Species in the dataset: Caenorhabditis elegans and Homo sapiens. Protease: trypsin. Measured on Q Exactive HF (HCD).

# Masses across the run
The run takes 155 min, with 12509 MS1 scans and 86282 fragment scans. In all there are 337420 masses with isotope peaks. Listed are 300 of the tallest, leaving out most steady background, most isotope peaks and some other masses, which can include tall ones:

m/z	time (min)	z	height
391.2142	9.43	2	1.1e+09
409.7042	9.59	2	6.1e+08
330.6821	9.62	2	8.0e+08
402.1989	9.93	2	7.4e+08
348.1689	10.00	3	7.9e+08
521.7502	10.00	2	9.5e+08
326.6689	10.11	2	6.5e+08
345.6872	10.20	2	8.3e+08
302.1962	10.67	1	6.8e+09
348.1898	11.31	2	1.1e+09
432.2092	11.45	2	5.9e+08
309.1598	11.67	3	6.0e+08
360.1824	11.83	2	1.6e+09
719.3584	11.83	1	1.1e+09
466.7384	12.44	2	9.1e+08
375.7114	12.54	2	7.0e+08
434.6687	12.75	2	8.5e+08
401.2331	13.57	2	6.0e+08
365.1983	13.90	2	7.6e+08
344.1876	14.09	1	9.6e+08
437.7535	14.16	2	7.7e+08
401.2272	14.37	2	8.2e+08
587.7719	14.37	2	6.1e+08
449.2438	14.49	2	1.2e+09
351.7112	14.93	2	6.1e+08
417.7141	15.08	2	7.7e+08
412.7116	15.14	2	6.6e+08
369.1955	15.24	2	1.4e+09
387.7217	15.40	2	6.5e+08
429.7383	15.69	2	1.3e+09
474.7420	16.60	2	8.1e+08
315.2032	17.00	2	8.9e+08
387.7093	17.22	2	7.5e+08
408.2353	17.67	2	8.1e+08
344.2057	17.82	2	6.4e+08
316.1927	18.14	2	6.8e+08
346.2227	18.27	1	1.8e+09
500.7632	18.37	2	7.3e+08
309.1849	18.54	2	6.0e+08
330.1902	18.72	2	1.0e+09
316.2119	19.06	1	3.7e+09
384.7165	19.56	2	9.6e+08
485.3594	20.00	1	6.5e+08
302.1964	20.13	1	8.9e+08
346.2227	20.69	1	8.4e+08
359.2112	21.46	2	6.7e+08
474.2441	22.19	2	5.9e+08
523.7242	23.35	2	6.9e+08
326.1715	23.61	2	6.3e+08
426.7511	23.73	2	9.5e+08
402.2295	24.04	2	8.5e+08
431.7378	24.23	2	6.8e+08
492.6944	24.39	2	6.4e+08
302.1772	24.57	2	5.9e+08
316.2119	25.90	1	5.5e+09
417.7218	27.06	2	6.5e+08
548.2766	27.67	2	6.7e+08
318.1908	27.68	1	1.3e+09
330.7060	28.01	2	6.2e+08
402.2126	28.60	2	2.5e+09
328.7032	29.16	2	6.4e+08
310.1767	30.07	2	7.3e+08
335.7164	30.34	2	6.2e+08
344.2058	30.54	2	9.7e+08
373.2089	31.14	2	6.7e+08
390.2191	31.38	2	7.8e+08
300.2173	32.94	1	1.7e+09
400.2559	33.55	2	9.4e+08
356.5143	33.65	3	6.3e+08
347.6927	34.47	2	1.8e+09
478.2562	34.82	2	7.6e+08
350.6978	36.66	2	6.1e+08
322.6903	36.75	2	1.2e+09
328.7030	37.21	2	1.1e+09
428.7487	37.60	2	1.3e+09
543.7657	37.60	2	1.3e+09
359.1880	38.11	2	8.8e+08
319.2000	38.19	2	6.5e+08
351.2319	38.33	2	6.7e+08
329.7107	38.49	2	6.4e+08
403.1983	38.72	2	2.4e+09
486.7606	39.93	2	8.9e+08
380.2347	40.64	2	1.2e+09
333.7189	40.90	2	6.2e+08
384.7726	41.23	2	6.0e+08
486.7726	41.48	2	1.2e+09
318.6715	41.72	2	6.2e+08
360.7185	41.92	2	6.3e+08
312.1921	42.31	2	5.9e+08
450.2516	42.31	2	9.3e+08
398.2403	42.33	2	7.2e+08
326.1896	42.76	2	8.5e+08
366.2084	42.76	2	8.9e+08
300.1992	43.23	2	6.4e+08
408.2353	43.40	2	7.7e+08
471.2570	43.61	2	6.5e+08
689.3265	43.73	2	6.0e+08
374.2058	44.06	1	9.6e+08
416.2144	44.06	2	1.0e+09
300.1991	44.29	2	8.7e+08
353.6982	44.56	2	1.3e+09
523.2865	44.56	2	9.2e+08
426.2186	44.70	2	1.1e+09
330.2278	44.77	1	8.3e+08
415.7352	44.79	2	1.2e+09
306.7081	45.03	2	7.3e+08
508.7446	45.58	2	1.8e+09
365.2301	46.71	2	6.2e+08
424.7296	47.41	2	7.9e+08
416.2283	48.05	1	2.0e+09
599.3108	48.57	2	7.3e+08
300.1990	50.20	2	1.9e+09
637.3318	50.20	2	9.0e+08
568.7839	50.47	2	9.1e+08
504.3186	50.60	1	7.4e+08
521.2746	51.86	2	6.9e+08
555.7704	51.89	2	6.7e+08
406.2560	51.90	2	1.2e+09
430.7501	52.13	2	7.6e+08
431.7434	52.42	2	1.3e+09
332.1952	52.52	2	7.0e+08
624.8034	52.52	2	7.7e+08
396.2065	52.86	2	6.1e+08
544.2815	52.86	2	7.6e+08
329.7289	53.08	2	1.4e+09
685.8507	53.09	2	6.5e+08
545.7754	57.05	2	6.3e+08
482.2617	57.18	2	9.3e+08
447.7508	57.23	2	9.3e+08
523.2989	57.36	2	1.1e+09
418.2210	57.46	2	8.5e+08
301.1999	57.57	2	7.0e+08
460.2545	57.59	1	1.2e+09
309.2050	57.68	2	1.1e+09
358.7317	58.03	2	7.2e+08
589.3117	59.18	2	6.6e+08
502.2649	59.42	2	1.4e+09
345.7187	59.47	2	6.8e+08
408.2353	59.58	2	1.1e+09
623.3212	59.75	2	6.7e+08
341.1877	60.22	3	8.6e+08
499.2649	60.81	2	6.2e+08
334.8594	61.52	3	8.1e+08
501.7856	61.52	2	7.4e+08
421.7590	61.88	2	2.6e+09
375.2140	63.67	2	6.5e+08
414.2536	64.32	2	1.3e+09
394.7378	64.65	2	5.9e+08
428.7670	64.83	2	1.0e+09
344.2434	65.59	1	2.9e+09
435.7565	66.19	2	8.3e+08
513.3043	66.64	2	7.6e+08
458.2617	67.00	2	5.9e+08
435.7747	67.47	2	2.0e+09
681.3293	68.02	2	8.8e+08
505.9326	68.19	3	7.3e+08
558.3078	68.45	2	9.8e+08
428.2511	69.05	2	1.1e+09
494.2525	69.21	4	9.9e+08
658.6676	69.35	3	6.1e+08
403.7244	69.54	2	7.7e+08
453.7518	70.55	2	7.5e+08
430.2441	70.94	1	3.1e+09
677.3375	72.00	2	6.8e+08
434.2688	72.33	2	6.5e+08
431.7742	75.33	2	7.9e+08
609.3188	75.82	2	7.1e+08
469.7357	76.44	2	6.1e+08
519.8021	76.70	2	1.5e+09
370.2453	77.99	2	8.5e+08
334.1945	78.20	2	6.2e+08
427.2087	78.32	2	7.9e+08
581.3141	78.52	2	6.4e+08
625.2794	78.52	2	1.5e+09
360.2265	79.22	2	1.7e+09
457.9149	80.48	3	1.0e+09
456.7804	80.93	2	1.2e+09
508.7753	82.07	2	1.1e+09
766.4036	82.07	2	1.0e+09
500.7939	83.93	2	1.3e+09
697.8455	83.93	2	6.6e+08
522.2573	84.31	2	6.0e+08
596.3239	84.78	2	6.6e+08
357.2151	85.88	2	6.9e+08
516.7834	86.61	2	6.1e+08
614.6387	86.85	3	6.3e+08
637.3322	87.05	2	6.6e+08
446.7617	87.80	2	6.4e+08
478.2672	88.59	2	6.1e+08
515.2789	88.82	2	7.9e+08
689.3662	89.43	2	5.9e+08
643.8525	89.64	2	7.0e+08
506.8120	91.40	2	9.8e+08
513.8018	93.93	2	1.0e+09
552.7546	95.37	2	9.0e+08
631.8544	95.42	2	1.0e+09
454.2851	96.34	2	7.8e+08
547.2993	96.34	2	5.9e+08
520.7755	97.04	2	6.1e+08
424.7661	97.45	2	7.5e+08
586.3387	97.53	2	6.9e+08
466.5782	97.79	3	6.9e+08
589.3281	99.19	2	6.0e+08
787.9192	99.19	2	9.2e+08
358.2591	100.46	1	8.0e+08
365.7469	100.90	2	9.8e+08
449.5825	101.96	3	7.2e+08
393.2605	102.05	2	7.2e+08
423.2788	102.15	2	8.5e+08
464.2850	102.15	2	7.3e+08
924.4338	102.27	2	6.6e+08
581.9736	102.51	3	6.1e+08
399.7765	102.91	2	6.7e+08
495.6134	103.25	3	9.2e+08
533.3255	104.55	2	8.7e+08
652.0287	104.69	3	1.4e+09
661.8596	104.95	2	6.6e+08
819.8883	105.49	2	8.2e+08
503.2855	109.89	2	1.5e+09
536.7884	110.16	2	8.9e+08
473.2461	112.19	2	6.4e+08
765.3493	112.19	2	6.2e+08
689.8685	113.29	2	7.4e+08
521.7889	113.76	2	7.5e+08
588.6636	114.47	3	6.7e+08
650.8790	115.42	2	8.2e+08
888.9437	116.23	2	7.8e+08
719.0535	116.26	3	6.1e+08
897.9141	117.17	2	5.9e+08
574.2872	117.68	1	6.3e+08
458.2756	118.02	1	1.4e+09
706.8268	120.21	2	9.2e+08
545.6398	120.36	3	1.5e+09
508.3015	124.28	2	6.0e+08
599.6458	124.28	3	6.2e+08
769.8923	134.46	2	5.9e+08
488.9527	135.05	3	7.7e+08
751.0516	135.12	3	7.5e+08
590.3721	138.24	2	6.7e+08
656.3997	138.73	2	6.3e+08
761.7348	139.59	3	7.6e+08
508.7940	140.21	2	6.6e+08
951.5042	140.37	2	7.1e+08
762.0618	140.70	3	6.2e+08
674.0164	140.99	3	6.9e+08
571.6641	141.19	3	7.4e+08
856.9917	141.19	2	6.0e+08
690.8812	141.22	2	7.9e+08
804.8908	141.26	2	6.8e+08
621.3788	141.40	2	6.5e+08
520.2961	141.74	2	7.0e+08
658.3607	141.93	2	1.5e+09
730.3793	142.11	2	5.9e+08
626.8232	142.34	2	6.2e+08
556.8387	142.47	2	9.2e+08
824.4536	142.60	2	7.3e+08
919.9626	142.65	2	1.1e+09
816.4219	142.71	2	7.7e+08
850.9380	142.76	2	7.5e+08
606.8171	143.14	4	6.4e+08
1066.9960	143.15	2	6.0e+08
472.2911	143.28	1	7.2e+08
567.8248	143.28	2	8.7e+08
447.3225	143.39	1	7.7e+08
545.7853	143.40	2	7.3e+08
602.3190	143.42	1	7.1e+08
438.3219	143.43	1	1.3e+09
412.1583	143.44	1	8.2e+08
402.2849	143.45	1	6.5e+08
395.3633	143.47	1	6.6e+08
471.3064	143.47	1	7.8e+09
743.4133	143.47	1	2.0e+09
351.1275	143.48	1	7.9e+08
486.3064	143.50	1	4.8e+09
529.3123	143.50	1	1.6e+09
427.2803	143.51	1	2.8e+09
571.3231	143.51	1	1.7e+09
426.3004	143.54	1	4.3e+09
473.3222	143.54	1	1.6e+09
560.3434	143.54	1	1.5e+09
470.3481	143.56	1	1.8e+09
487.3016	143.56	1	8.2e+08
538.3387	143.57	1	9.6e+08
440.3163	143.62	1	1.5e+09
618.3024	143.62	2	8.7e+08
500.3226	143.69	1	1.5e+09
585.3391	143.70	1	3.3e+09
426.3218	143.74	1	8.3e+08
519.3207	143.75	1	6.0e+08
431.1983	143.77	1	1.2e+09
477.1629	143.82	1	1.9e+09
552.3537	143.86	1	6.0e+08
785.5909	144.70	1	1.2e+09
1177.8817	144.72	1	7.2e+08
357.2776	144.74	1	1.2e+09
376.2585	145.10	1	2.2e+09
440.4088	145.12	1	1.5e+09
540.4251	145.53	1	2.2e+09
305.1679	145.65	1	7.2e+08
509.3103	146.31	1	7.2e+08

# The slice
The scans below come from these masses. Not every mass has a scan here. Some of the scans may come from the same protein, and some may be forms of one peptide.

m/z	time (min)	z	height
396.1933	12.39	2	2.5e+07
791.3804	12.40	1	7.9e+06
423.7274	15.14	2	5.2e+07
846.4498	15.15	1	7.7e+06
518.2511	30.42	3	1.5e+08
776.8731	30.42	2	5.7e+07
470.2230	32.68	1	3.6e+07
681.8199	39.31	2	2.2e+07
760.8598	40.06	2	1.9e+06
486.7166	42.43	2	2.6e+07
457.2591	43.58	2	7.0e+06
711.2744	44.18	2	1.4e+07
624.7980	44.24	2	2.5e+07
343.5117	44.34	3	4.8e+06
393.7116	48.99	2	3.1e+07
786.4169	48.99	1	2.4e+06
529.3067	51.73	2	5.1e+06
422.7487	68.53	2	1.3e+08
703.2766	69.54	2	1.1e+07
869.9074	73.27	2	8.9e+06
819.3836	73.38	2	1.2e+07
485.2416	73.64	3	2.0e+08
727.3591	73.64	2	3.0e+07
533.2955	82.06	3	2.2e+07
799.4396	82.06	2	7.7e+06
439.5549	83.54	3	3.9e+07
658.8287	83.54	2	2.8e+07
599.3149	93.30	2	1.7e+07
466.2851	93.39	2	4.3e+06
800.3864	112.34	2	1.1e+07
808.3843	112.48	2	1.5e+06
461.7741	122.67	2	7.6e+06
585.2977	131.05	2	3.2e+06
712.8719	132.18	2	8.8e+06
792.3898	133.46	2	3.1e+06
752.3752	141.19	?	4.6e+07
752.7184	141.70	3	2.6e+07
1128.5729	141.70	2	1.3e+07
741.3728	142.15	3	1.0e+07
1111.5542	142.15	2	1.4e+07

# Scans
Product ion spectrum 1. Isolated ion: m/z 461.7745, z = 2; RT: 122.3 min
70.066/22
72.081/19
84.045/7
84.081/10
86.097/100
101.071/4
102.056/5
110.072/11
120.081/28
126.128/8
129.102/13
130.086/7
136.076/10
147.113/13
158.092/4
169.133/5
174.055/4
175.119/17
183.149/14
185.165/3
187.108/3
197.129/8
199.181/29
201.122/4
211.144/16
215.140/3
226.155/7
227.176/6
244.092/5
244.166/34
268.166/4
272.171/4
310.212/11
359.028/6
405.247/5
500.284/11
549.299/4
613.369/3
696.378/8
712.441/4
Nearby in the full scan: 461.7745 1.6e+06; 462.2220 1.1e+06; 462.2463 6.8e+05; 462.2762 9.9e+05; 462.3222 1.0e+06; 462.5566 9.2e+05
Peptide call: LLFTGFPK (0.98)
Fragment matches:
70.066: immonium P
84.081: immonium K-NH3
86.097: immonium L/I
120.081: immonium F
129.102: y1-H2O
130.086: y1-NH3
147.113: y1
199.181: a2
226.155: y2-H2O
227.176: b2
244.166: y2
549.299: y5
696.378: y6

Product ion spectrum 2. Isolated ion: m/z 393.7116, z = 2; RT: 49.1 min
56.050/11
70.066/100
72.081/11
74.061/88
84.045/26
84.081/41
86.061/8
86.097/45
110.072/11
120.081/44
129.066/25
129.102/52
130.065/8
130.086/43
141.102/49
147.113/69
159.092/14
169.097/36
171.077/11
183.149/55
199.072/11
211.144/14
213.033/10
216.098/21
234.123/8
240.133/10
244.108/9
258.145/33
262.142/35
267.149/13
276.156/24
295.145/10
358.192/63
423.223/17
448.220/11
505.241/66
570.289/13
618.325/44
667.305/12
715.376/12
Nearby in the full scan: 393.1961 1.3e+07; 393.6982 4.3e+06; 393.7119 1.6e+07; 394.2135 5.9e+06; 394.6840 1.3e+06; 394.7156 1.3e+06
Peptide call: APIGWDK (0.99)
Fragment matches:
70.066: immonium P
84.081: immonium K-NH3
86.097: immonium L/I
129.102: y1-H2O
130.086: y1-NH3
141.102: a2
147.113: y1
159.092: immonium W
169.097: b2
183.149: PI-CO internal
211.144: PI internal
244.108: GW internal
262.142: y2
358.192: y6²⁺
448.220: y3
505.241: y4
618.325: y5
715.376: y6

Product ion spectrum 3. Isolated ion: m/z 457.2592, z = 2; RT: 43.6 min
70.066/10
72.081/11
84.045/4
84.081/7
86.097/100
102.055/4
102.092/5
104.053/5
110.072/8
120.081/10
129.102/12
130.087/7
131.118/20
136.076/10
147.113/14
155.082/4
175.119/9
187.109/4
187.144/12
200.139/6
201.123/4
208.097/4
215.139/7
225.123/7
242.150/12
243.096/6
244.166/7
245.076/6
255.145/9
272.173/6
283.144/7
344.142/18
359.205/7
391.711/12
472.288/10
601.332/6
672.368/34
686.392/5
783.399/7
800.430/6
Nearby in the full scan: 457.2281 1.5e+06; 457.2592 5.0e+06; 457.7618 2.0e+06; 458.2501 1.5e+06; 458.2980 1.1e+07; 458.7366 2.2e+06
Peptide call: IQAELSPR (0.99)
Fragment matches:
70.066: immonium P
84.045: immonium E-H2O
86.097: immonium L/I
102.055: immonium E
175.119: y1
201.123: LS internal
225.123: b2-NH3
242.150: b2
255.145: y2-NH3
272.173: y2
359.205: y3
391.711: y7-H2O²⁺
472.288: y4
601.332: y5
672.368: y6
783.399: y7-NH3
800.430: y7

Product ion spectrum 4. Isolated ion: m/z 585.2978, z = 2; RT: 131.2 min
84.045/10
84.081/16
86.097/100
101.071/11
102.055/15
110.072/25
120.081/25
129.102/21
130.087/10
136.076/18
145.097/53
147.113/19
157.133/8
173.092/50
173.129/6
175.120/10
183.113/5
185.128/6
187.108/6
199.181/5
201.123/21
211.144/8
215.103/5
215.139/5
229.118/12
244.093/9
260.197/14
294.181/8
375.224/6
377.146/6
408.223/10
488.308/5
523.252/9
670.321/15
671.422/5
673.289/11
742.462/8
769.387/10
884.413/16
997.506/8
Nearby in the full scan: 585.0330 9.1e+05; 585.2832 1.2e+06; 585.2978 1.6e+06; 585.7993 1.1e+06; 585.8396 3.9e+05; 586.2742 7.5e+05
Peptide call: TALDVFDNFK (0.99)
Fragment matches:
84.081: immonium K-NH3
86.097: immonium L/I
120.081: immonium F
129.102: y1-H2O
130.087: y1-NH3
145.097: a2
147.113: y1
157.133: AL-CO internal
173.092: b2
185.128: AL internal
187.108: DV-CO internal
201.123: LD-CO internal
215.103: DV internal
229.118: LD internal
294.181: y2
377.146: FDN internal
408.223: y3
523.252: y4
670.321: y5
769.387: y6
884.413: y7
997.506: y8

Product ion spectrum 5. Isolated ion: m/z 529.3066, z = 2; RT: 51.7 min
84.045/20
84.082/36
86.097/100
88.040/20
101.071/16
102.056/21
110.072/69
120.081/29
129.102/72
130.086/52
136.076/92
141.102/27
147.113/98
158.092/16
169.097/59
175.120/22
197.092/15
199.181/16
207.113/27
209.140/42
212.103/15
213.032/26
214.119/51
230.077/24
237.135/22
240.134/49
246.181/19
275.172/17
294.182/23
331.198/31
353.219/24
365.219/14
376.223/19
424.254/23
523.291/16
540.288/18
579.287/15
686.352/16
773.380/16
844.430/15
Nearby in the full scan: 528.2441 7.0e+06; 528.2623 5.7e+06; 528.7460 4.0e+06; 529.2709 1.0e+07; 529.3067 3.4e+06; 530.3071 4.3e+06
Peptide call: HVYILTPSK (0.90)
Fragment matches:
84.082: immonium K-NH3
86.097: immonium L/I
110.072: immonium H
129.102: y1-H2O
130.086: y1-NH3
136.076: immonium Y
147.113: y1
209.140: a2
237.135: b2
331.198: y3
376.223: VYI internal

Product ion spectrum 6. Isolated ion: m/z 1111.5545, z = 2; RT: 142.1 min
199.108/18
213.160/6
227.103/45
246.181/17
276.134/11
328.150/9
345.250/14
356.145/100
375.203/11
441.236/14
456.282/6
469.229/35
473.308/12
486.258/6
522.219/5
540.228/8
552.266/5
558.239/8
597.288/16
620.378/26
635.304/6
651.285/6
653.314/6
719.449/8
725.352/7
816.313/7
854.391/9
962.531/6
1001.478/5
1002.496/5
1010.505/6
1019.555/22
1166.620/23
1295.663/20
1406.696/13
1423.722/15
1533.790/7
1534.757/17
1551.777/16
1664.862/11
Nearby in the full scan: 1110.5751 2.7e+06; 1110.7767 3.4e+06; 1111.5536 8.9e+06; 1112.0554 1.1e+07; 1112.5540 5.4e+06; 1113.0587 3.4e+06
Peptide call: TTPEEIQQEFGNEVFQVVK (0.99)
Fragment matches:
199.108: TP internal
227.103: PE internal
246.181: y2
276.134: FQ internal
328.150: TPE internal
345.250: y3
356.145: PEE internal
375.203: VFQ internal
456.282: y4-NH3
469.229: PEEI internal
473.308: y4
540.228: b5-H2O
558.239: b5
597.288: PEEIQ internal
620.378: y5
653.314: b6-H2O
719.449: y6
962.531: y8
1010.505: y17²⁺
1019.555: y9
1166.620: y10
1295.663: y11
1406.696: y12-NH3
1423.722: y12
1534.757: y13-NH3
1551.777: y13
1664.862: y14

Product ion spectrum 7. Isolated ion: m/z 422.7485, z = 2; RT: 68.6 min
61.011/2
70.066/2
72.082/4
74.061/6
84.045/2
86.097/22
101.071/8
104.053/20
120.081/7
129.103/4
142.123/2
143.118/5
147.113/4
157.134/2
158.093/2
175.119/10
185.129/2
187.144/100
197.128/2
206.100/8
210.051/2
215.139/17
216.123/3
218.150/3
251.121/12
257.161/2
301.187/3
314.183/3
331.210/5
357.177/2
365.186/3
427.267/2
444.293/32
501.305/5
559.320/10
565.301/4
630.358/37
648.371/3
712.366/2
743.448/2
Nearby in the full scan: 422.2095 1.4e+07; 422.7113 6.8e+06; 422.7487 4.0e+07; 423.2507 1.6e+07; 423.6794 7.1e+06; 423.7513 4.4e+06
Peptide call: TLADLGVR (0.99)
Fragment matches:
72.082: immonium V
74.061: a1
86.097: immonium L/I
157.134: LA-CO internal
158.093: y1-NH3
175.119: y1
185.129: LA internal
187.144: a2
197.128: b2-H2O
215.139: b2
257.161: y2-NH3
314.183: y3-NH3
331.210: y3
357.177: ADLG internal
427.267: y4-NH3
444.293: y4
559.320: y5
630.358: y6
743.448: y7

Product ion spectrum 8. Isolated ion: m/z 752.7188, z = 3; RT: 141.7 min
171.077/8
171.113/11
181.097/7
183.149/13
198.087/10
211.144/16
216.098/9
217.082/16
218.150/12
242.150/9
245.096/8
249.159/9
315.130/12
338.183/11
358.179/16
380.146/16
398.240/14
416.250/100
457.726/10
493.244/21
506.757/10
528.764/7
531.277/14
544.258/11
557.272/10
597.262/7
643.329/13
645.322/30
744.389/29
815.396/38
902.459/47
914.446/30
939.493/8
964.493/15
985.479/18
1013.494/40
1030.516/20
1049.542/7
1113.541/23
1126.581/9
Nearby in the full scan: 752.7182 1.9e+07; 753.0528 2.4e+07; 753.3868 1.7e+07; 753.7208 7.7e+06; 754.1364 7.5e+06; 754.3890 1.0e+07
Peptide call: M[Oxidation]PIWVGDVAAGIQSAVNDPTAK (0.99)
Fragment matches:
171.113: VA internal
181.097: b2-CH4SO
183.149: PI-CO internal
198.087: QS-H2O internal
211.144: PI internal
216.098: QS internal
218.150: y2
242.150: IQ internal
245.096: b2
358.179: b3
398.240: y4-H2O
416.250: y4
506.757: y10-H2O²⁺
531.277: y5
544.258: b4
643.329: b5
645.322: y6
744.389: y7
902.459: y9
914.446: b8
985.479: b9
1013.494: y10-NH3
1030.516: y10
1049.542: b11-CH4SO
1113.541: b11
1126.581: y11-NH3

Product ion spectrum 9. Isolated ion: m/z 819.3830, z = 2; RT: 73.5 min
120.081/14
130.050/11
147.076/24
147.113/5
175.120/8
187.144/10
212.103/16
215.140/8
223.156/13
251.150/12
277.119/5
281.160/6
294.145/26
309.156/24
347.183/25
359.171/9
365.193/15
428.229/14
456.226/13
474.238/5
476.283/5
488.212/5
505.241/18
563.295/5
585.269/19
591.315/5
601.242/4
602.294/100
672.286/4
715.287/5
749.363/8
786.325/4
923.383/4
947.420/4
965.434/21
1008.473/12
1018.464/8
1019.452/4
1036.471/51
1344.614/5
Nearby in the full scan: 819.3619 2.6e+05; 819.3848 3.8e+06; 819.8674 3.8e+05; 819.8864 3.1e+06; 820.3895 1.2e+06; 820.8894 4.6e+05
Peptide call: HINPTGETDAPPNFQ (0.99)
Fragment matches:
120.081: immonium F
130.050: y1-NH3
147.076: y1
212.103: NP internal
223.156: a2
251.150: b2
277.119: y2-NH3
294.145: y2
309.156: PPN internal
347.183: b3-H2O
359.171: PNF internal
365.193: b3
456.226: PPNF internal
488.212: y4-NH3
505.241: y4
563.295: b5
585.269: y5-NH3
602.294: y5
749.363: b7
947.420: b9-H2O
965.434: b9
1008.473: a10
1019.452: b10-NH3
1036.471: b10
1344.614: b13

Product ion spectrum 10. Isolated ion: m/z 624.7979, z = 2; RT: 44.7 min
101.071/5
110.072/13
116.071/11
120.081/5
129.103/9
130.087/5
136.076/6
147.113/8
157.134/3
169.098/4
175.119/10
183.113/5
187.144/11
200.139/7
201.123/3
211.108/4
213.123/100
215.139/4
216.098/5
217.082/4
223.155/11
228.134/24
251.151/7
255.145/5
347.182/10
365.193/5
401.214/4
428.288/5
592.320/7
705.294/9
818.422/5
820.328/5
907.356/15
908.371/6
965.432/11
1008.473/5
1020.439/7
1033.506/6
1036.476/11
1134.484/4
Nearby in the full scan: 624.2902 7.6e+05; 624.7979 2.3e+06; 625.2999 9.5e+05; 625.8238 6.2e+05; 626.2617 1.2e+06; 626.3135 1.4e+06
Compared with scan 9, this peptide measures about 389.17 Da lighter. Shared peaks include scan 9's b2, b3, b9 and b10. Moved by the same mass: that scan's y4 to 116.071 (y1 here), y5 to 213.123 (y2 here).
Peptide call: HINPTGETDAPP (0.75)
Fragment matches:
110.072: immonium H
116.071: y1
169.098: AP internal
200.139: IN-CO internal
213.123: y2
217.082: TD internal
223.155: a2
228.134: IN internal
251.151: b2
347.182: b3-H2O
365.193: b3
965.432: b9
1008.473: a10
1036.476: b10

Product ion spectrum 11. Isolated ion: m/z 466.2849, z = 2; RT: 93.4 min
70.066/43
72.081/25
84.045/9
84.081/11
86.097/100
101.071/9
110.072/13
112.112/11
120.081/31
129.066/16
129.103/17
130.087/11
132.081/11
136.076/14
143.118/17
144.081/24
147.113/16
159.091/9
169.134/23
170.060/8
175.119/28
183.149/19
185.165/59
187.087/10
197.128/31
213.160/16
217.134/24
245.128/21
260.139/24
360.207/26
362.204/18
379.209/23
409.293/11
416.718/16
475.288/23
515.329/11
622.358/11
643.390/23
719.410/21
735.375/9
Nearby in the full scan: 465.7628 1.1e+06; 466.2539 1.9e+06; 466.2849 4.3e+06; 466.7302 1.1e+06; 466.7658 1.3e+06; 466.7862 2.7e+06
Peptide call: IVPFIGASK (0.99)
Fragment matches:
70.066: immonium P
72.081: immonium V
84.081: immonium K-NH3
86.097: immonium L/I
101.071: GA-CO internal
120.081: immonium F
129.066: GA internal
129.103: y1-H2O
130.087: y1-NH3
147.113: y1
169.134: VP-CO internal
185.165: a2
197.128: VP internal
213.160: b2
217.134: PF-CO internal
245.128: PF internal
360.207: y7²⁺
362.204: y4
475.288: y5
622.358: y6
719.410: y7

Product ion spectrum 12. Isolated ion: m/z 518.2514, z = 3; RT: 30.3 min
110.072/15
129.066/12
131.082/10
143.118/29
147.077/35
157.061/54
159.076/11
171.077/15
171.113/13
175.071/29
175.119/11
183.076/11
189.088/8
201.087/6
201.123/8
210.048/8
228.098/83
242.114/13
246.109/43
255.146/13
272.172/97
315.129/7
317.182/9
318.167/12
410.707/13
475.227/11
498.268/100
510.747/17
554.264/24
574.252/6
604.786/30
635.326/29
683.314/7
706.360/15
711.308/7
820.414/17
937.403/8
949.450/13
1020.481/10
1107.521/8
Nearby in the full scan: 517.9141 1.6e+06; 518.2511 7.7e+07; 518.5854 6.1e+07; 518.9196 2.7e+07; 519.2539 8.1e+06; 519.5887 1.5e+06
Peptide call: SSAVTSAENAHPEPR (0.99)
Fragment matches:
110.072: immonium H
131.082: SA-CO internal
143.118: AV-CO internal
147.077: a2
157.061: b2-H2O
159.076: SA internal
171.077: TS-H2O internal
171.113: AV internal
175.071: b2
175.119: y1
183.076: AE-H2O internal
189.088: TS internal
201.087: AE internal
201.123: VT internal
228.098: b3-H2O
246.109: b3
255.146: y2-NH3
272.172: y2
315.129: AEN internal
318.167: y5²⁺
410.707: y7²⁺
475.227: y8²⁺
498.268: y4
510.747: y9²⁺
554.264: y10²⁺
604.786: y11²⁺
635.326: y5
706.360: y6
820.414: y7
949.450: y8
1020.481: y9
1107.521: y10

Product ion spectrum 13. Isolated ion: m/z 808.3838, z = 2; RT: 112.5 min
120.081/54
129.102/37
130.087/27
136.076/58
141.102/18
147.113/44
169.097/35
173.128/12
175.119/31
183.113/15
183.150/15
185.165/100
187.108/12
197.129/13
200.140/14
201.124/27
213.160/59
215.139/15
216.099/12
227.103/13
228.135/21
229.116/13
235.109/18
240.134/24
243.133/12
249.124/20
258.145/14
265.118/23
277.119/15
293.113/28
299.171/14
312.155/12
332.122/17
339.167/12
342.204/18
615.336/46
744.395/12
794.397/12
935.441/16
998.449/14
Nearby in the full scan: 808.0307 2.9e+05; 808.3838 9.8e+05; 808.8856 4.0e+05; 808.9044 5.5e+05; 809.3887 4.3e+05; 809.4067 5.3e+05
Peptide call: LVEFEGM[Dioxidation]YPELEK (0.40)
Fragment matches:
120.081: immonium F
129.102: y1-H2O
130.087: y1-NH3
136.076: immonium Y
147.113: y1
185.165: a2
201.124: VE-CO internal
213.160: b2
215.139: EL-CO internal
227.103: PE internal
229.116: VE internal
243.133: EL internal
249.124: EF-CO internal
258.145: y2-H2O
277.119: EF internal
342.204: b3
615.336: y5
998.449: y8

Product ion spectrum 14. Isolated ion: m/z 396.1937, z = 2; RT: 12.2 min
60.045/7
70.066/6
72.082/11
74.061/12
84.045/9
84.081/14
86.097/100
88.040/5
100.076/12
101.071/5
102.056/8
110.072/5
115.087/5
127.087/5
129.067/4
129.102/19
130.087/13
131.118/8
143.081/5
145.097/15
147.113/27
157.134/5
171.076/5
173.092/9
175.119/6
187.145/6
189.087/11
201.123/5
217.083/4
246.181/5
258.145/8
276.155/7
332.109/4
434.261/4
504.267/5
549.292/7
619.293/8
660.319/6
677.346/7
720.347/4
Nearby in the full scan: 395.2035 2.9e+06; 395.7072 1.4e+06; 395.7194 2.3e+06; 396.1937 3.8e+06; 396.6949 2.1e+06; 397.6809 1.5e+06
Peptide call: ATDDLEK (0.85)
Fragment matches:
74.061: immonium T
84.045: immonium E-H2O
84.081: immonium K-NH3
86.097: immonium L/I
88.040: immonium D
102.056: immonium E
129.102: y1-H2O
130.087: y1-NH3
145.097: a2
147.113: y1
173.092: b2
189.087: TD-CO internal
217.083: TD internal
258.145: y2-H2O
276.155: y2
332.109: TDD internal
504.267: y4
619.293: y5
720.347: y6

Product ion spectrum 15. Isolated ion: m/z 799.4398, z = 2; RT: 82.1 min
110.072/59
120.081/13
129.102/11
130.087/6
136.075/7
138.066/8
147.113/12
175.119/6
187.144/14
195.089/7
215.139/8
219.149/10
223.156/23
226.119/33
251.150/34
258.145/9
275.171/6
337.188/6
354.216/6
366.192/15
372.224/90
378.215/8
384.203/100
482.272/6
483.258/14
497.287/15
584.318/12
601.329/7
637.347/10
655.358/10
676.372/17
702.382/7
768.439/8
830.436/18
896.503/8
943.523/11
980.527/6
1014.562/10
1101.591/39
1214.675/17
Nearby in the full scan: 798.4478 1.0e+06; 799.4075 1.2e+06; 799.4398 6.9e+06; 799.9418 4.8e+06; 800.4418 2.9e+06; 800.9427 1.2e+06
Peptide call: FVHLSALGATTQPQK (0.99)
Fragment matches:
110.072: immonium H
120.081: immonium F
129.102: y1-H2O
130.087: y1-NH3
147.113: y1
219.149: a2
223.156: HL-CO internal
226.119: QP internal
251.150: HL internal
258.145: y2-NH3
275.171: y2
354.216: y3-H2O
366.192: b3-H2O
372.224: y3
384.203: b3
482.272: y4-H2O
483.258: y4-NH3
497.287: b4
584.318: b5
601.329: y5
637.347: b6-H2O
655.358: b6
676.372: y13²⁺
702.382: y6
768.439: b7
830.436: y8
896.503: b9
943.523: y9
1014.562: y10
1101.591: y11
1214.675: y12

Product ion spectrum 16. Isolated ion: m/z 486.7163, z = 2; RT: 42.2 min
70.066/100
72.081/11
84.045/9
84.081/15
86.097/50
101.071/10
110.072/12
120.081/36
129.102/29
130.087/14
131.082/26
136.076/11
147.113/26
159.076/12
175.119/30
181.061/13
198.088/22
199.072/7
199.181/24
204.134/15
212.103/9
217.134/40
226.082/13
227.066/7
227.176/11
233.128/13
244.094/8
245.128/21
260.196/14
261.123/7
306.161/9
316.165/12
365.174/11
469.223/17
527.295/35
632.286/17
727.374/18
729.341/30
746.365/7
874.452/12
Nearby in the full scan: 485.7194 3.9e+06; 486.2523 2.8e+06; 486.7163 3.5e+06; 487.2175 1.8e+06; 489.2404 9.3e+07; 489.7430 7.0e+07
Peptide call: QDPYYMR (0.99)
Fragment matches:
70.066: immonium P
84.045: immonium Q-NH3
101.071: a1
136.076: immonium Y
175.119: y1
226.082: b2-H2O
227.066: b2-NH3
244.094: b2
306.161: y2
365.174: y5²⁺
469.223: y3
632.286: y4
729.341: y5

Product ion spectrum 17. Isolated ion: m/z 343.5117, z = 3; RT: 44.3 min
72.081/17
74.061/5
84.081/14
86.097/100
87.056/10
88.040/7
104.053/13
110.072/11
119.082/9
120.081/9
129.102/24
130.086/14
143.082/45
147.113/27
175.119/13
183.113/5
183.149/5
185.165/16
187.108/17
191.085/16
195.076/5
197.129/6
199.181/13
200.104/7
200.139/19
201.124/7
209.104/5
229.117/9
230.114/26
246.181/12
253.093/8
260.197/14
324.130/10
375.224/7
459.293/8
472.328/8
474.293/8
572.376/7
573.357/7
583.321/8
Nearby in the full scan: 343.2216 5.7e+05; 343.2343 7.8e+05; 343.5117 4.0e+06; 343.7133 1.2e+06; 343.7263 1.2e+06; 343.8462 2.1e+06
Peptide call: SMNIAHDLK (0.98)
Fragment matches:
74.061: y1²⁺
84.081: immonium K-NH3
86.097: immonium L/I
87.056: immonium N
88.040: immonium D
104.053: immonium M
110.072: immonium H
129.102: y1-H2O
130.086: y1-NH3
147.113: y1
191.085: a2
260.197: y2
324.130: AHD internal
375.224: y3
583.321: y5

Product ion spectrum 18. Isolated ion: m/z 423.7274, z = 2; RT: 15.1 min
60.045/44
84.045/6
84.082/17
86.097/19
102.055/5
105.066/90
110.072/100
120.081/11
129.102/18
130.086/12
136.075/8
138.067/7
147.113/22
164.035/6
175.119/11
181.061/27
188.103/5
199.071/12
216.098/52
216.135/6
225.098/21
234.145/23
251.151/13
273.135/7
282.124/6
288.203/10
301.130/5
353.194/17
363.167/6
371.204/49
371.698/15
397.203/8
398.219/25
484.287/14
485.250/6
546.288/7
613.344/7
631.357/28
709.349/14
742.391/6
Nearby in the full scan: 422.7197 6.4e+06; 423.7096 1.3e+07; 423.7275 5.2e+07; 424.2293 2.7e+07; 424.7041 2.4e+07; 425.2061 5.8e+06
Peptide call: SQFLHSK (0.99)
Fragment matches:
60.045: a1
84.045: immonium Q-NH3
84.082: immonium K-NH3
86.097: immonium L/I
110.072: immonium H
120.081: immonium F
129.102: y1-H2O
130.086: y1-NH3
147.113: y1
188.103: a2
199.071: b2-NH3
216.098: b2
216.135: y2-H2O
225.098: HS internal
234.145: y2
251.151: LH internal
353.194: y3-H2O
363.167: b3
371.204: y3
371.698: y6-NH3²⁺
398.219: FLH internal
484.287: y4
485.250: FLHS internal
613.344: y5-H2O
631.357: y5
742.391: y6-NH3

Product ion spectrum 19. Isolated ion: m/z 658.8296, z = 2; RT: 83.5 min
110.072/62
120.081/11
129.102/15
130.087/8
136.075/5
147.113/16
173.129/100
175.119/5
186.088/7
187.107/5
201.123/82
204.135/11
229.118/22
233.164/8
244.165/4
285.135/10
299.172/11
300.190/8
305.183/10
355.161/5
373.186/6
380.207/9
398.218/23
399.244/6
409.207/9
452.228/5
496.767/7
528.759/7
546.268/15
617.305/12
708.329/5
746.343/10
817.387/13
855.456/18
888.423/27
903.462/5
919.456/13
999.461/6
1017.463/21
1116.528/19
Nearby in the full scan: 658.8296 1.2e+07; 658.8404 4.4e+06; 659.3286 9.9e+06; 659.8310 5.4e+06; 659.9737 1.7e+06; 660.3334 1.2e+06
Peptide call: SIVEAAEAHFDK (0.99)
Fragment matches:
110.072: immonium H
120.081: immonium F
129.102: y1-H2O
130.087: y1-NH3
147.113: y1
173.129: a2
201.123: b2
229.118: VE internal
285.135: HF internal
300.190: b3
409.207: y3
546.268: y4
617.305: y5
746.343: y6
817.387: y7
888.423: y8
999.461: y9-H2O
1017.463: y9
1116.528: y10

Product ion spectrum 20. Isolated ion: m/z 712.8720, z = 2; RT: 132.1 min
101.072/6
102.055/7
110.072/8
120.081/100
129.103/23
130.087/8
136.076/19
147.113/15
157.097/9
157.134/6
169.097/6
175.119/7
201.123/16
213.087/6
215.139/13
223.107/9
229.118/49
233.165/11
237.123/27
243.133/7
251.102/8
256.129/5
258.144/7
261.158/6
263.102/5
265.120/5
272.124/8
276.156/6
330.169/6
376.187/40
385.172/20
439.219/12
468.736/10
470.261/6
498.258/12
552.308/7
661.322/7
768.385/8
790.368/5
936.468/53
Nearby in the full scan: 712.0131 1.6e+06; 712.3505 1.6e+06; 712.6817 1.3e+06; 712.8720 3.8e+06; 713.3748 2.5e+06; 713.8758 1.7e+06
Peptide call: IDFLPASEIYEK (0.99)
Fragment matches:
102.055: immonium E
120.081: immonium F
129.103: y1-H2O
130.087: y1-NH3
136.076: immonium Y
147.113: y1
169.097: PA internal
201.123: a2
215.139: EI-CO internal
229.118: b2
233.165: FL-CO internal
243.133: EI internal
256.129: PAS internal
258.144: y2-H2O
261.158: FL internal
263.102: DF internal
276.156: y2
330.169: SEI internal
376.187: b3
385.172: PASE internal
439.219: y3
468.736: y8²⁺
498.258: PASEI internal
552.308: y4
661.322: PASEIY internal
768.385: y6
936.468: y8

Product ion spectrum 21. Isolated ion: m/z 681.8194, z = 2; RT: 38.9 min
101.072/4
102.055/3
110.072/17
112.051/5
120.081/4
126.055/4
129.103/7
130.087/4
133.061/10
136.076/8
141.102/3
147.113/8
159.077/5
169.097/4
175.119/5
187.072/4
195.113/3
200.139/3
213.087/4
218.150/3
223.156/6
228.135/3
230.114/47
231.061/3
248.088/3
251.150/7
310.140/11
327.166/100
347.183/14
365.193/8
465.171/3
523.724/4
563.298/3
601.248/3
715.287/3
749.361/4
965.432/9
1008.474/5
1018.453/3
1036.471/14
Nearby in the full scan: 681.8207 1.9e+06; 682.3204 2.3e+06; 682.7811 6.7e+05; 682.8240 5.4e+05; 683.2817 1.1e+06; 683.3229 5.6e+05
Compared with scan 9, this peptide measures about 275.13 Da lighter. The peaks in common include that scan's b2, b3, b5, b7, b9 and b10. Shifted by that mass: that scan's y4 to 230.114 (y2 here), y5 to 327.166 (y3 here).
Peptide call: HINPTGETDAPPN (0.99)
Fragment matches:
102.055: immonium E
110.072: immonium H
133.061: y1
141.102: AP-CO internal
159.077: TG internal
169.097: AP internal
187.072: GE internal
195.113: PP internal
200.139: IN-CO internal
213.087: y2-NH3
223.156: a2
228.135: IN internal
230.114: y2
251.150: b2
310.140: y3-NH3
327.166: y3
347.183: b3-H2O
365.193: b3
563.298: b5
601.248: PTGETD internal
749.361: b7
965.432: b9
1008.474: a10
1018.453: b10-H2O
1036.471: b10

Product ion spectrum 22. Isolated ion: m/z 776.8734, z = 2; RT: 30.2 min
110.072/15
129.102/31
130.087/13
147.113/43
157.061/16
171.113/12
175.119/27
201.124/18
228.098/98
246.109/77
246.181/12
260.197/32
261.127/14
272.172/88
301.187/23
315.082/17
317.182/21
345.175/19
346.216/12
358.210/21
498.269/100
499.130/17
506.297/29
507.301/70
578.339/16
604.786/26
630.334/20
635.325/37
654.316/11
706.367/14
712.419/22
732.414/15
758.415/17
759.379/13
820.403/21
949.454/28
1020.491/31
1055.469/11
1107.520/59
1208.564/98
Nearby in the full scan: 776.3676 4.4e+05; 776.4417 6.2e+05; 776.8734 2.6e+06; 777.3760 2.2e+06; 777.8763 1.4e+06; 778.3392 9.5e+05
Same neutral mass as scan 12, at another charge and at about the same time. The peaks in common include scan 12's y4, y5, y6, y7, y8, y9, y10 and y11²⁺.
Peptide call: SSAVTSAENAHPEPR (0.99)
Fragment matches:
110.072: immonium H
157.061: b2-H2O
171.113: AV internal
175.119: y1
201.124: VT internal
228.098: b3-H2O
246.109: b3
272.172: y2
317.182: a4
345.175: b4
498.269: y4
604.786: y11²⁺
635.325: y5
654.316: y12²⁺
706.367: y6
820.403: y7
949.454: y8
1020.491: y9
1055.469: b11
1107.520: y10
1208.564: y11

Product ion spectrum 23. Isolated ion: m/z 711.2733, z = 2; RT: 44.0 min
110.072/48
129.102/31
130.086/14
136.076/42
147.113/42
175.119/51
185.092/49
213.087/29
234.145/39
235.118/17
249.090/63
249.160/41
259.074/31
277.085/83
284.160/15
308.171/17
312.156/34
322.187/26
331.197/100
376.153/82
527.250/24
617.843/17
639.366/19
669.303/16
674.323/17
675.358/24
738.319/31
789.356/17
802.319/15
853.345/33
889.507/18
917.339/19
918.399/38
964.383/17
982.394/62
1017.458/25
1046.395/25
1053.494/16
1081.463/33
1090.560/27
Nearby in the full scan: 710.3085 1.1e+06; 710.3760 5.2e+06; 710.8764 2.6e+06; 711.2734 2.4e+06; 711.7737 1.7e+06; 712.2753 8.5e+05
Peptide call: M[Oxidation]EVEDGM[Dioxidation]MEFR (0.45); alternatively M[Oxidation]EVEDGMM[Dioxidation]EFR (0.40)
The fragments leave the site open.
Fragment matches, assuming the first:
175.119: y1
213.087: b2-CH4SO
249.090: a2
259.074: b2-H2O
277.085: b2
312.156: b3-CH4SO
322.187: y2
376.153: b3
802.319: y6
917.339: y7
1046.395: y8

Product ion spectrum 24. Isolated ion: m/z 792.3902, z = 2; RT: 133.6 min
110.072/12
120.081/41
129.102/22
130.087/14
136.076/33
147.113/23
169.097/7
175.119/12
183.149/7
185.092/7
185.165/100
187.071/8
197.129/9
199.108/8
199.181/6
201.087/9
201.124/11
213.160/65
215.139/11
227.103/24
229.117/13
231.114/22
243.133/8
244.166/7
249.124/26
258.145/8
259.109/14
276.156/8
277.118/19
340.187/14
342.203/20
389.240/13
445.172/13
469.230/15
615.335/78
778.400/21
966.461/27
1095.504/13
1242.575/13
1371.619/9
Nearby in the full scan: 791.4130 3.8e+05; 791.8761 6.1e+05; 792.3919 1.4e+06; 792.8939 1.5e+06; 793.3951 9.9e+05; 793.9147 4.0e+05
Peptide call: LVEFEGMYPELEK (0.99)
Fragment matches:
120.081: immonium F
129.102: y1-H2O
130.087: y1-NH3
136.076: immonium Y
147.113: y1
185.165: a2
187.071: EG internal
199.108: PE-CO internal
201.124: VE-CO internal
213.160: b2
215.139: EL-CO internal
227.103: PE internal
229.117: VE internal
243.133: EL internal
249.124: EF-CO internal
258.145: y2-H2O
259.109: EF-H2O internal
276.156: y2
277.118: EF internal
340.187: PEL internal
342.203: b3
389.240: y3
469.230: PELE internal
615.335: y5
778.400: y6
966.461: y8
1095.504: y9
1242.575: y10
1371.619: y11

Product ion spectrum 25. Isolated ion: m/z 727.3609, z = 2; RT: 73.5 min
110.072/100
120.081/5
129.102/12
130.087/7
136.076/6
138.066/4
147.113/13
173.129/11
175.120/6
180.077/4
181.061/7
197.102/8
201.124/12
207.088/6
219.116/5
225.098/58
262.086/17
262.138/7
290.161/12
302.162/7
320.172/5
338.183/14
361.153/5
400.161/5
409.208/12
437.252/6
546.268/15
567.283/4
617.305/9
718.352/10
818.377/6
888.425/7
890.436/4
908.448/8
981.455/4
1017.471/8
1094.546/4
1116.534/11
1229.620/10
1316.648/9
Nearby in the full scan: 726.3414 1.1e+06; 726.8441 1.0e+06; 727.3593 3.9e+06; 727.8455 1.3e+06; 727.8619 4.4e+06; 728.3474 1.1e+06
Compared with scan 19, this peptide measures about 137.06 Da heavier. Shared peaks include scan 19's y1, y3, y4, y5, y8, y9 and y10. Moved by the same mass: scan 19's b2 to 338.183 (b3 here), b3 to 437.252 (b4 here).
Peptide call: HSIVEAAEAHFDK (0.99)
Fragment matches:
110.072: immonium H
120.081: immonium F
129.102: y1-H2O
130.087: y1-NH3
147.113: y1
173.129: SI-CO internal
197.102: a2
201.124: SI internal
207.088: b2-H2O
225.098: b2
262.138: y2
320.172: b3-H2O
338.183: b3
400.161: HFD internal
409.208: y3
437.252: b4
546.268: y4
617.305: y5
718.352: p-H2O²⁺
888.425: y8
890.436: b9-H2O
908.448: b9
1017.471: y9
1116.534: y10
1229.620: y11
1316.648: y12

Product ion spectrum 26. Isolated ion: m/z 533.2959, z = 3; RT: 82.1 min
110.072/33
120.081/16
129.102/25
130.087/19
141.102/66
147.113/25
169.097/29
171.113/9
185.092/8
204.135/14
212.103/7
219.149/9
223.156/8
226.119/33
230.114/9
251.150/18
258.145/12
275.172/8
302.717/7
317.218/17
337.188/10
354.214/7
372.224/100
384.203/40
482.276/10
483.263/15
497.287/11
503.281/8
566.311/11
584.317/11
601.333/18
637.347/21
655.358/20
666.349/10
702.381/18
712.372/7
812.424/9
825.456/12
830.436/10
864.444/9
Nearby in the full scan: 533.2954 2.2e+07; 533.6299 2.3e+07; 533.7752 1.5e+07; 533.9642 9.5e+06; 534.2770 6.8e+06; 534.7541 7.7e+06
Same neutral mass as scan 15, in a different charge state and at about the same time. Recurring here: scan 15's b5, b6, y1, y2, y3, y5, y6 and y8.
Peptide call: FVHLSALGATTQPQK (0.99)
Fragment matches:
110.072: immonium H
120.081: immonium F
129.102: y1-H2O
130.087: y1-NH3
147.113: y1
171.113: LG internal
212.103: TQ-H2O internal
219.149: a2
223.156: HL-CO internal
226.119: QP internal
230.114: TQ internal
251.150: HL internal
258.145: y2-NH3
275.172: y2
354.214: y3-H2O
372.224: y3
384.203: b3
482.276: y4-H2O
497.287: b4
566.311: b5-H2O
584.317: b5
601.333: y5
637.347: b6-H2O
655.358: b6
702.381: y6
812.424: y8-H2O
825.456: b8
830.436: y8

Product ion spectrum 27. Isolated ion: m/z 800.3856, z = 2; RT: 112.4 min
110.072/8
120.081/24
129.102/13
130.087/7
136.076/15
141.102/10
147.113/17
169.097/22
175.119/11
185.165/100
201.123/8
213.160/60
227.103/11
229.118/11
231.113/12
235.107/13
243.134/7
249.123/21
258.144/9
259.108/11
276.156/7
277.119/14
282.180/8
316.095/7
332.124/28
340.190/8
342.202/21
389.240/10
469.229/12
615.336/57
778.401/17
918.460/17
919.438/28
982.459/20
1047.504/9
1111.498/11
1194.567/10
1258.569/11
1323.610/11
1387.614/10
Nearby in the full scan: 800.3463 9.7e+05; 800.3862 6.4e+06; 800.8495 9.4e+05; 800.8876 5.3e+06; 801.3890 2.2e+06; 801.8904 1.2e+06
Relative to scan 24, the neutral mass is about 15.99 Da heavier. Recurring here: that scan's b2, b3, y1, y2, y3, y5 and y6. Shifted by that mass: that scan's y8 to 982.459, y9 to 1111.498, y10 to 1258.569, y11 to 1387.614.
Peptide call: LVEFEGM[Oxidation]YPELEK (0.99)
Fragment matches:
120.081: immonium F
129.102: y1-H2O
130.087: y1-NH3
136.076: immonium Y
147.113: y1
185.165: a2
201.123: VE-CO internal
213.160: b2
227.103: PE internal
229.118: VE internal
243.134: EL internal
249.123: EF-CO internal
258.144: y2-H2O
259.108: EF-H2O internal
276.156: y2
277.119: EF internal
340.190: PEL internal
342.202: b3
389.240: y3
469.229: PELE internal
615.336: y5
778.401: y6
918.460: y8-CH4SO
982.459: y8
1047.504: y9-CH4SO
1111.498: y9
1194.567: y10-CH4SO
1258.569: y10
1323.610: y11-CH4SO
1387.614: y11

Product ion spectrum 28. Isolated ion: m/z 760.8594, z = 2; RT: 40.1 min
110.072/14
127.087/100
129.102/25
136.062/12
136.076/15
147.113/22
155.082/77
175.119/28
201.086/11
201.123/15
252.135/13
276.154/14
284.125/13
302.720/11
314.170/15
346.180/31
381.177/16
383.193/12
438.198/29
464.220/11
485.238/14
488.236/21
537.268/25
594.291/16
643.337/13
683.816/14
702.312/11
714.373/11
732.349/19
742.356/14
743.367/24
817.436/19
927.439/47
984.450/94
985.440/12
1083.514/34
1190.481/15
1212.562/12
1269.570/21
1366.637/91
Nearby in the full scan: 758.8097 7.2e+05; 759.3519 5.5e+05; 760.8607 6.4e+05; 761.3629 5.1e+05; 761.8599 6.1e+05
Peptide call: GPPGEVGPAGPSGDNGR (0.99)
Fragment matches:
127.087: a2
155.082: b2
175.119: y1
252.135: b3
284.125: PGE internal
346.180: y3
381.177: PPGE internal
383.193: PGEV internal
438.198: b5
464.220: y10²⁺
537.268: b6
594.291: b7
683.816: y15²⁺
702.312: y7
732.349: y16²⁺
927.439: y10
984.450: y11
1083.514: y12
1212.562: y13
1269.570: y14
1366.637: y15

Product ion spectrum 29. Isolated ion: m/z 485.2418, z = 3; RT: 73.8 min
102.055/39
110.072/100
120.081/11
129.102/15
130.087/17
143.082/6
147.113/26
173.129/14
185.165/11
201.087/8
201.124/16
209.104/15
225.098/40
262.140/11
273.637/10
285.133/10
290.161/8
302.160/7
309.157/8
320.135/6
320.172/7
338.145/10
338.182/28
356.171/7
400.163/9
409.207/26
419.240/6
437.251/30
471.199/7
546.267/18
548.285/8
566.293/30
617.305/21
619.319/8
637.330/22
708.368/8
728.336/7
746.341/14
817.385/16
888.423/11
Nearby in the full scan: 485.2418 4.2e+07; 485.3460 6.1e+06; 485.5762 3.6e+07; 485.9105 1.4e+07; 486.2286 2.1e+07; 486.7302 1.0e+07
The same neutral mass as scan 25, in a different charge state and at about the same time. The peaks in common include that scan's b3, b4, y1, y2, y3, y4, y5 and y8.
Peptide call: HSIVEAAEAHFDK (0.99)
Fragment matches:
102.055: immonium E
110.072: immonium H
120.081: immonium F
129.102: y1-H2O
130.087: y1-NH3
143.082: AA internal
147.113: y1
173.129: SI-CO internal
201.087: EA internal
201.124: SI internal
209.104: AH internal
225.098: b2
262.140: y2
273.637: y4²⁺
285.133: HF internal
309.157: y5²⁺
320.135: EAH-H2O internal
320.172: b3-H2O
338.145: EAH internal
338.182: b3
356.171: AHF internal
400.163: HFD internal
409.207: y3
419.240: b4-H2O
437.251: b4
471.199: AHFD internal
546.267: y4
548.285: b5-H2O
566.293: b5
617.305: y5
619.319: b6-H2O
637.330: b6
708.368: b7
728.336: y6-H2O
746.341: y6
817.385: y7
888.423: y8

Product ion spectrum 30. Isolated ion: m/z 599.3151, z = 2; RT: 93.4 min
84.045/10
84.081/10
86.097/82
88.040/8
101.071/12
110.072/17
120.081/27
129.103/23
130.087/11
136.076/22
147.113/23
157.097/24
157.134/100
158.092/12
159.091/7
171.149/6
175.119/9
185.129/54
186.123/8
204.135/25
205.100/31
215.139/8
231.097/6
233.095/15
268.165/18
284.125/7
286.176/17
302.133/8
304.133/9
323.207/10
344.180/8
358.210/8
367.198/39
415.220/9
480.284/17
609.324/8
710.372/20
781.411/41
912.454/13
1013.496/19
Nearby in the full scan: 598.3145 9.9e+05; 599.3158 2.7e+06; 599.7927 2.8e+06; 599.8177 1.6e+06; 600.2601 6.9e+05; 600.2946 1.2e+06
Peptide call: ALTMATELYGK (0.99)
Fragment matches:
84.045: immonium E-H2O
84.081: immonium K-NH3
86.097: immonium L/I
129.103: y1-H2O
130.087: y1-NH3
136.076: immonium Y
147.113: y1
157.134: a2
185.129: b2
186.123: y2-H2O
204.135: y2
205.100: TM-CO internal
215.139: LT internal
231.097: TE internal
233.095: TM internal
268.165: b3-H2O
284.125: ATE-H2O internal
286.176: b3
302.133: ATE internal
304.133: TMA internal
344.180: TEL internal
367.198: y3
415.220: ATEL internal
480.284: y4
609.324: y5
710.372: y6
781.411: y7
912.454: y8
1013.496: y9

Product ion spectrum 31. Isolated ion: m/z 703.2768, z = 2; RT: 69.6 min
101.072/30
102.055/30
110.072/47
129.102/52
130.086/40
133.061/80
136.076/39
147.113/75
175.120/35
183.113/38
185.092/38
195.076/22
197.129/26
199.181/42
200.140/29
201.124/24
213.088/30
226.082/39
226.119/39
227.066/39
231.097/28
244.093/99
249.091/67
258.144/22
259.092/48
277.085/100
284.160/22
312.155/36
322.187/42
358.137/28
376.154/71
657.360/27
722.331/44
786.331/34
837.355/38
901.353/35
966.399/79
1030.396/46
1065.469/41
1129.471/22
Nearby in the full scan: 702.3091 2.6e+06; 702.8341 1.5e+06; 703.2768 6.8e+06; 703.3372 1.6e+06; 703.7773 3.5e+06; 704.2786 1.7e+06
Peptide call: M[Oxidation]EVEDGM[Oxidation]MEFR (0.55); alternatively M[Oxidation]EVEDGMM[Oxidation]EFR (0.40)
The fragments leave the site open.
Fragment matches, assuming the first:
102.055: immonium E
175.120: y1
213.088: b2-CH4SO
249.091: a2
277.085: b2
312.155: b3-CH4SO
322.187: y2
376.154: b3
722.331: y6-CH4SO
786.331: y6
837.355: y7-CH4SO
901.353: y7
966.399: y8-CH4SO
1030.396: y8
1065.469: y9-CH4SO
1129.471: y9

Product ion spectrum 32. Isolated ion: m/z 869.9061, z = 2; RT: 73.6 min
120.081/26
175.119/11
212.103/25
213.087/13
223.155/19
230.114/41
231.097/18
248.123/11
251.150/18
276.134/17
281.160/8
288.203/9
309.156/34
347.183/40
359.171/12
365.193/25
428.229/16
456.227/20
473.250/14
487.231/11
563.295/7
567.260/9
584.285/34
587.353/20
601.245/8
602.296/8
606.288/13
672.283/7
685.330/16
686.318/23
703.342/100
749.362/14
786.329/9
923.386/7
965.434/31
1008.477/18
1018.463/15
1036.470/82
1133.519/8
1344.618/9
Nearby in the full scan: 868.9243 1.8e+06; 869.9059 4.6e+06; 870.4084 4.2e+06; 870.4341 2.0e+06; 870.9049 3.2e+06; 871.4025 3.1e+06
Relative to scan 9, this peptide measures about 101.05 Da heavier. Shared peaks include scan 9's b2, b3, b5, b7, b9, b10 and b13. Moved by the same mass: scan 9's y1 to 248.123 (y2 here), y4 to 606.288 (y5 here), y5 to 703.342 (y6 here).
Peptide call: HINPTGETDAPPNFQT (0.99)
Fragment matches:
120.081: immonium F
212.103: NP internal
223.155: a2
230.114: y2-H2O
231.097: y2-NH3
248.123: y2
251.150: b2
276.134: FQ internal
309.156: PPN internal
347.183: b3-H2O
359.171: PNF internal
365.193: b3
456.227: PPNF internal
487.231: PNFQ internal
563.295: b5
567.260: b11²⁺
584.285: PPNFQ internal
601.245: PTGETD internal
606.288: y5
685.330: y6-H2O
686.318: y6-NH3
703.342: y6
749.362: b7
965.434: b9
1008.477: a10
1018.463: b10-H2O
1036.470: b10
1133.519: b11
1344.618: b13

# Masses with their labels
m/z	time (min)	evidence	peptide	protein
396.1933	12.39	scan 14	ATDDLEK	Guanosine-3',5'-bis(diphosphate) 3'-pyrophosphohydrolase MESH1 (O18307)
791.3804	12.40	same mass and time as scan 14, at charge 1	ATDDLEK	Guanosine-3',5'-bis(diphosphate) 3'-pyrophosphohydrolase MESH1 (O18307)
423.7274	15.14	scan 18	SQFLHSK	nduf-9
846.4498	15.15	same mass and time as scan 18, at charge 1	SQFLHSK	nduf-9
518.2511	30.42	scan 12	SSAVTSAENAHPEPR	nduf-9
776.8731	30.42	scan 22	SSAVTSAENAHPEPR	nduf-9
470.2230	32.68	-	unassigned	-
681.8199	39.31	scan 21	HINPTGETDAPPN	col-140
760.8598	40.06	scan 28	GPPGEVGPAGPSGDNGR	col-140
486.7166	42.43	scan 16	QDPYYMR	nduf-9
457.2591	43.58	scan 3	IQAELSPR	sec-31
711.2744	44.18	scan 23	M[Oxidation]EVEDGM[Dioxidation]MEFR (site uncertain)	col-140
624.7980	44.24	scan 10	HINPTGETDAPP (uncertain)	col-140, if the peptide is right
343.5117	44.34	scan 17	SMNIAHDLK	pals-39
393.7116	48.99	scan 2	APIGWDK	Guanosine-3',5'-bis(diphosphate) 3'-pyrophosphohydrolase MESH1 (O18307)
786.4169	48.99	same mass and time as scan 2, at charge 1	APIGWDK	Guanosine-3',5'-bis(diphosphate) 3'-pyrophosphohydrolase MESH1 (O18307)
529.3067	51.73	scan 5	HVYILTPSK	plx-1
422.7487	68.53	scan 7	TLADLGVR	nduf-9
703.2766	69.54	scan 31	M[Oxidation]EVEDGM[Oxidation]MEFR (site uncertain)	col-140
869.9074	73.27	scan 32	HINPTGETDAPPNFQT	col-140
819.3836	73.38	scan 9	HINPTGETDAPPNFQ	col-140
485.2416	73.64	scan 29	HSIVEAAEAHFDK	Cardiac phospholamban (A5Z2S9)
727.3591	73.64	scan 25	HSIVEAAEAHFDK	Cardiac phospholamban (A5Z2S9)
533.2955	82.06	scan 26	FVHLSALGATTQPQK	nduf-9
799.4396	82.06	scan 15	FVHLSALGATTQPQK	nduf-9
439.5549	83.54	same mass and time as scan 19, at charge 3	SIVEAAEAHFDK	Cardiac phospholamban (A5Z2S9)
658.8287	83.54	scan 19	SIVEAAEAHFDK	Cardiac phospholamban (A5Z2S9)
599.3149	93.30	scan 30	ALTMATELYGK	nduf-9
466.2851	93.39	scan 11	IVPFIGASK	fbxc-52
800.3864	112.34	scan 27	LVEFEGM[Oxidation]YPELEK	Guanosine-3',5'-bis(diphosphate) 3'-pyrophosphohydrolase MESH1 (O18307)
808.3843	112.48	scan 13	LVEFEGM[Dioxidation]YPELEK (only a guess)	Guanosine-3',5'-bis(diphosphate) 3'-pyrophosphohydrolase MESH1 (O18307), if the peptide is right
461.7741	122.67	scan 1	LLFTGFPK	fbxc-52
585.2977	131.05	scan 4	TALDVFDNFK	pals-39
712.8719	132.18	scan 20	IDFLPASEIYEK	sec-31
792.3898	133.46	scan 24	LVEFEGMYPELEK	Guanosine-3',5'-bis(diphosphate) 3'-pyrophosphohydrolase MESH1 (O18307)
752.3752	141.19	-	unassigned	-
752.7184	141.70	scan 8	M[Oxidation]PIWVGDVAAGIQSAVNDPTAK	nduf-9
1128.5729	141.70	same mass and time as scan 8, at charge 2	M[Oxidation]PIWVGDVAAGIQSAVNDPTAK	nduf-9
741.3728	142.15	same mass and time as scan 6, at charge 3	TTPEEIQQEFGNEVFQVVK	Guanosine-3',5'-bis(diphosphate) 3'-pyrophosphohydrolase MESH1 (O18307)
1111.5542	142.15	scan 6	TTPEEIQQEFGNEVFQVVK	Guanosine-3',5'-bis(diphosphate) 3'-pyrophosphohydrolase MESH1 (O18307)

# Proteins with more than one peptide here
- Scans 1 and 11: 2 peptides of F-box C protein (fbxc-52, O61206). These scans cover residues 176-183 and 213-221 of its 394 residues.
- Scans 2, 6, 14, 24 and 27: 4 peptides of Guanosine-3',5'-bis(diphosphate) 3'-pyrophosphohydrolase MESH1 (CELE_ZK909.3, O18307). These scans cover residues 10-29, 121-139 and 186-192 of its 229 residues. Scan 13 may belong here too.
- Scans 3 and 20: 2 peptides of WD_REPEATS_REGION domain-containing protein (sec-31, G5EFY6). These scans cover residues 44-55 and 1014-1021 of its 1083 residues.
- Scans 4 and 17: 2 peptides of Protein containing ALS2cr12 (ALS2CR12) signature (pals-39, B6EU64). These scans cover residues 16-25 and 106-114 of its 413 residues.
- Scans 7, 8, 12, 15, 16, 18, 22, 26 and 30: 7 peptides of NADH dehydrogenase [ubiquinone] 1 alpha subcomplex subunit 9, mitochondrial (nduf-9, Q9N3H3). These scans cover residues 25-39, 92-98, 170-184, 191-197, 254-275, 322-332 and 360-367 of its 431 residues.
- Scans 9, 21, 23, 28, 31 and 32: 5 peptides of Nematode cuticle collagen N-terminal domain-containing protein (col-140, Q19813). These scans cover residues 35-45, 59-74 and 154-170 of its 289 residues. Scan 10 may belong here too.
- Scans 19, 25 and 29: 2 peptides of Cardiac phospholamban (CELE_ZK809.8, A5Z2S9). These scans cover residues 16-28 of its 64 residues.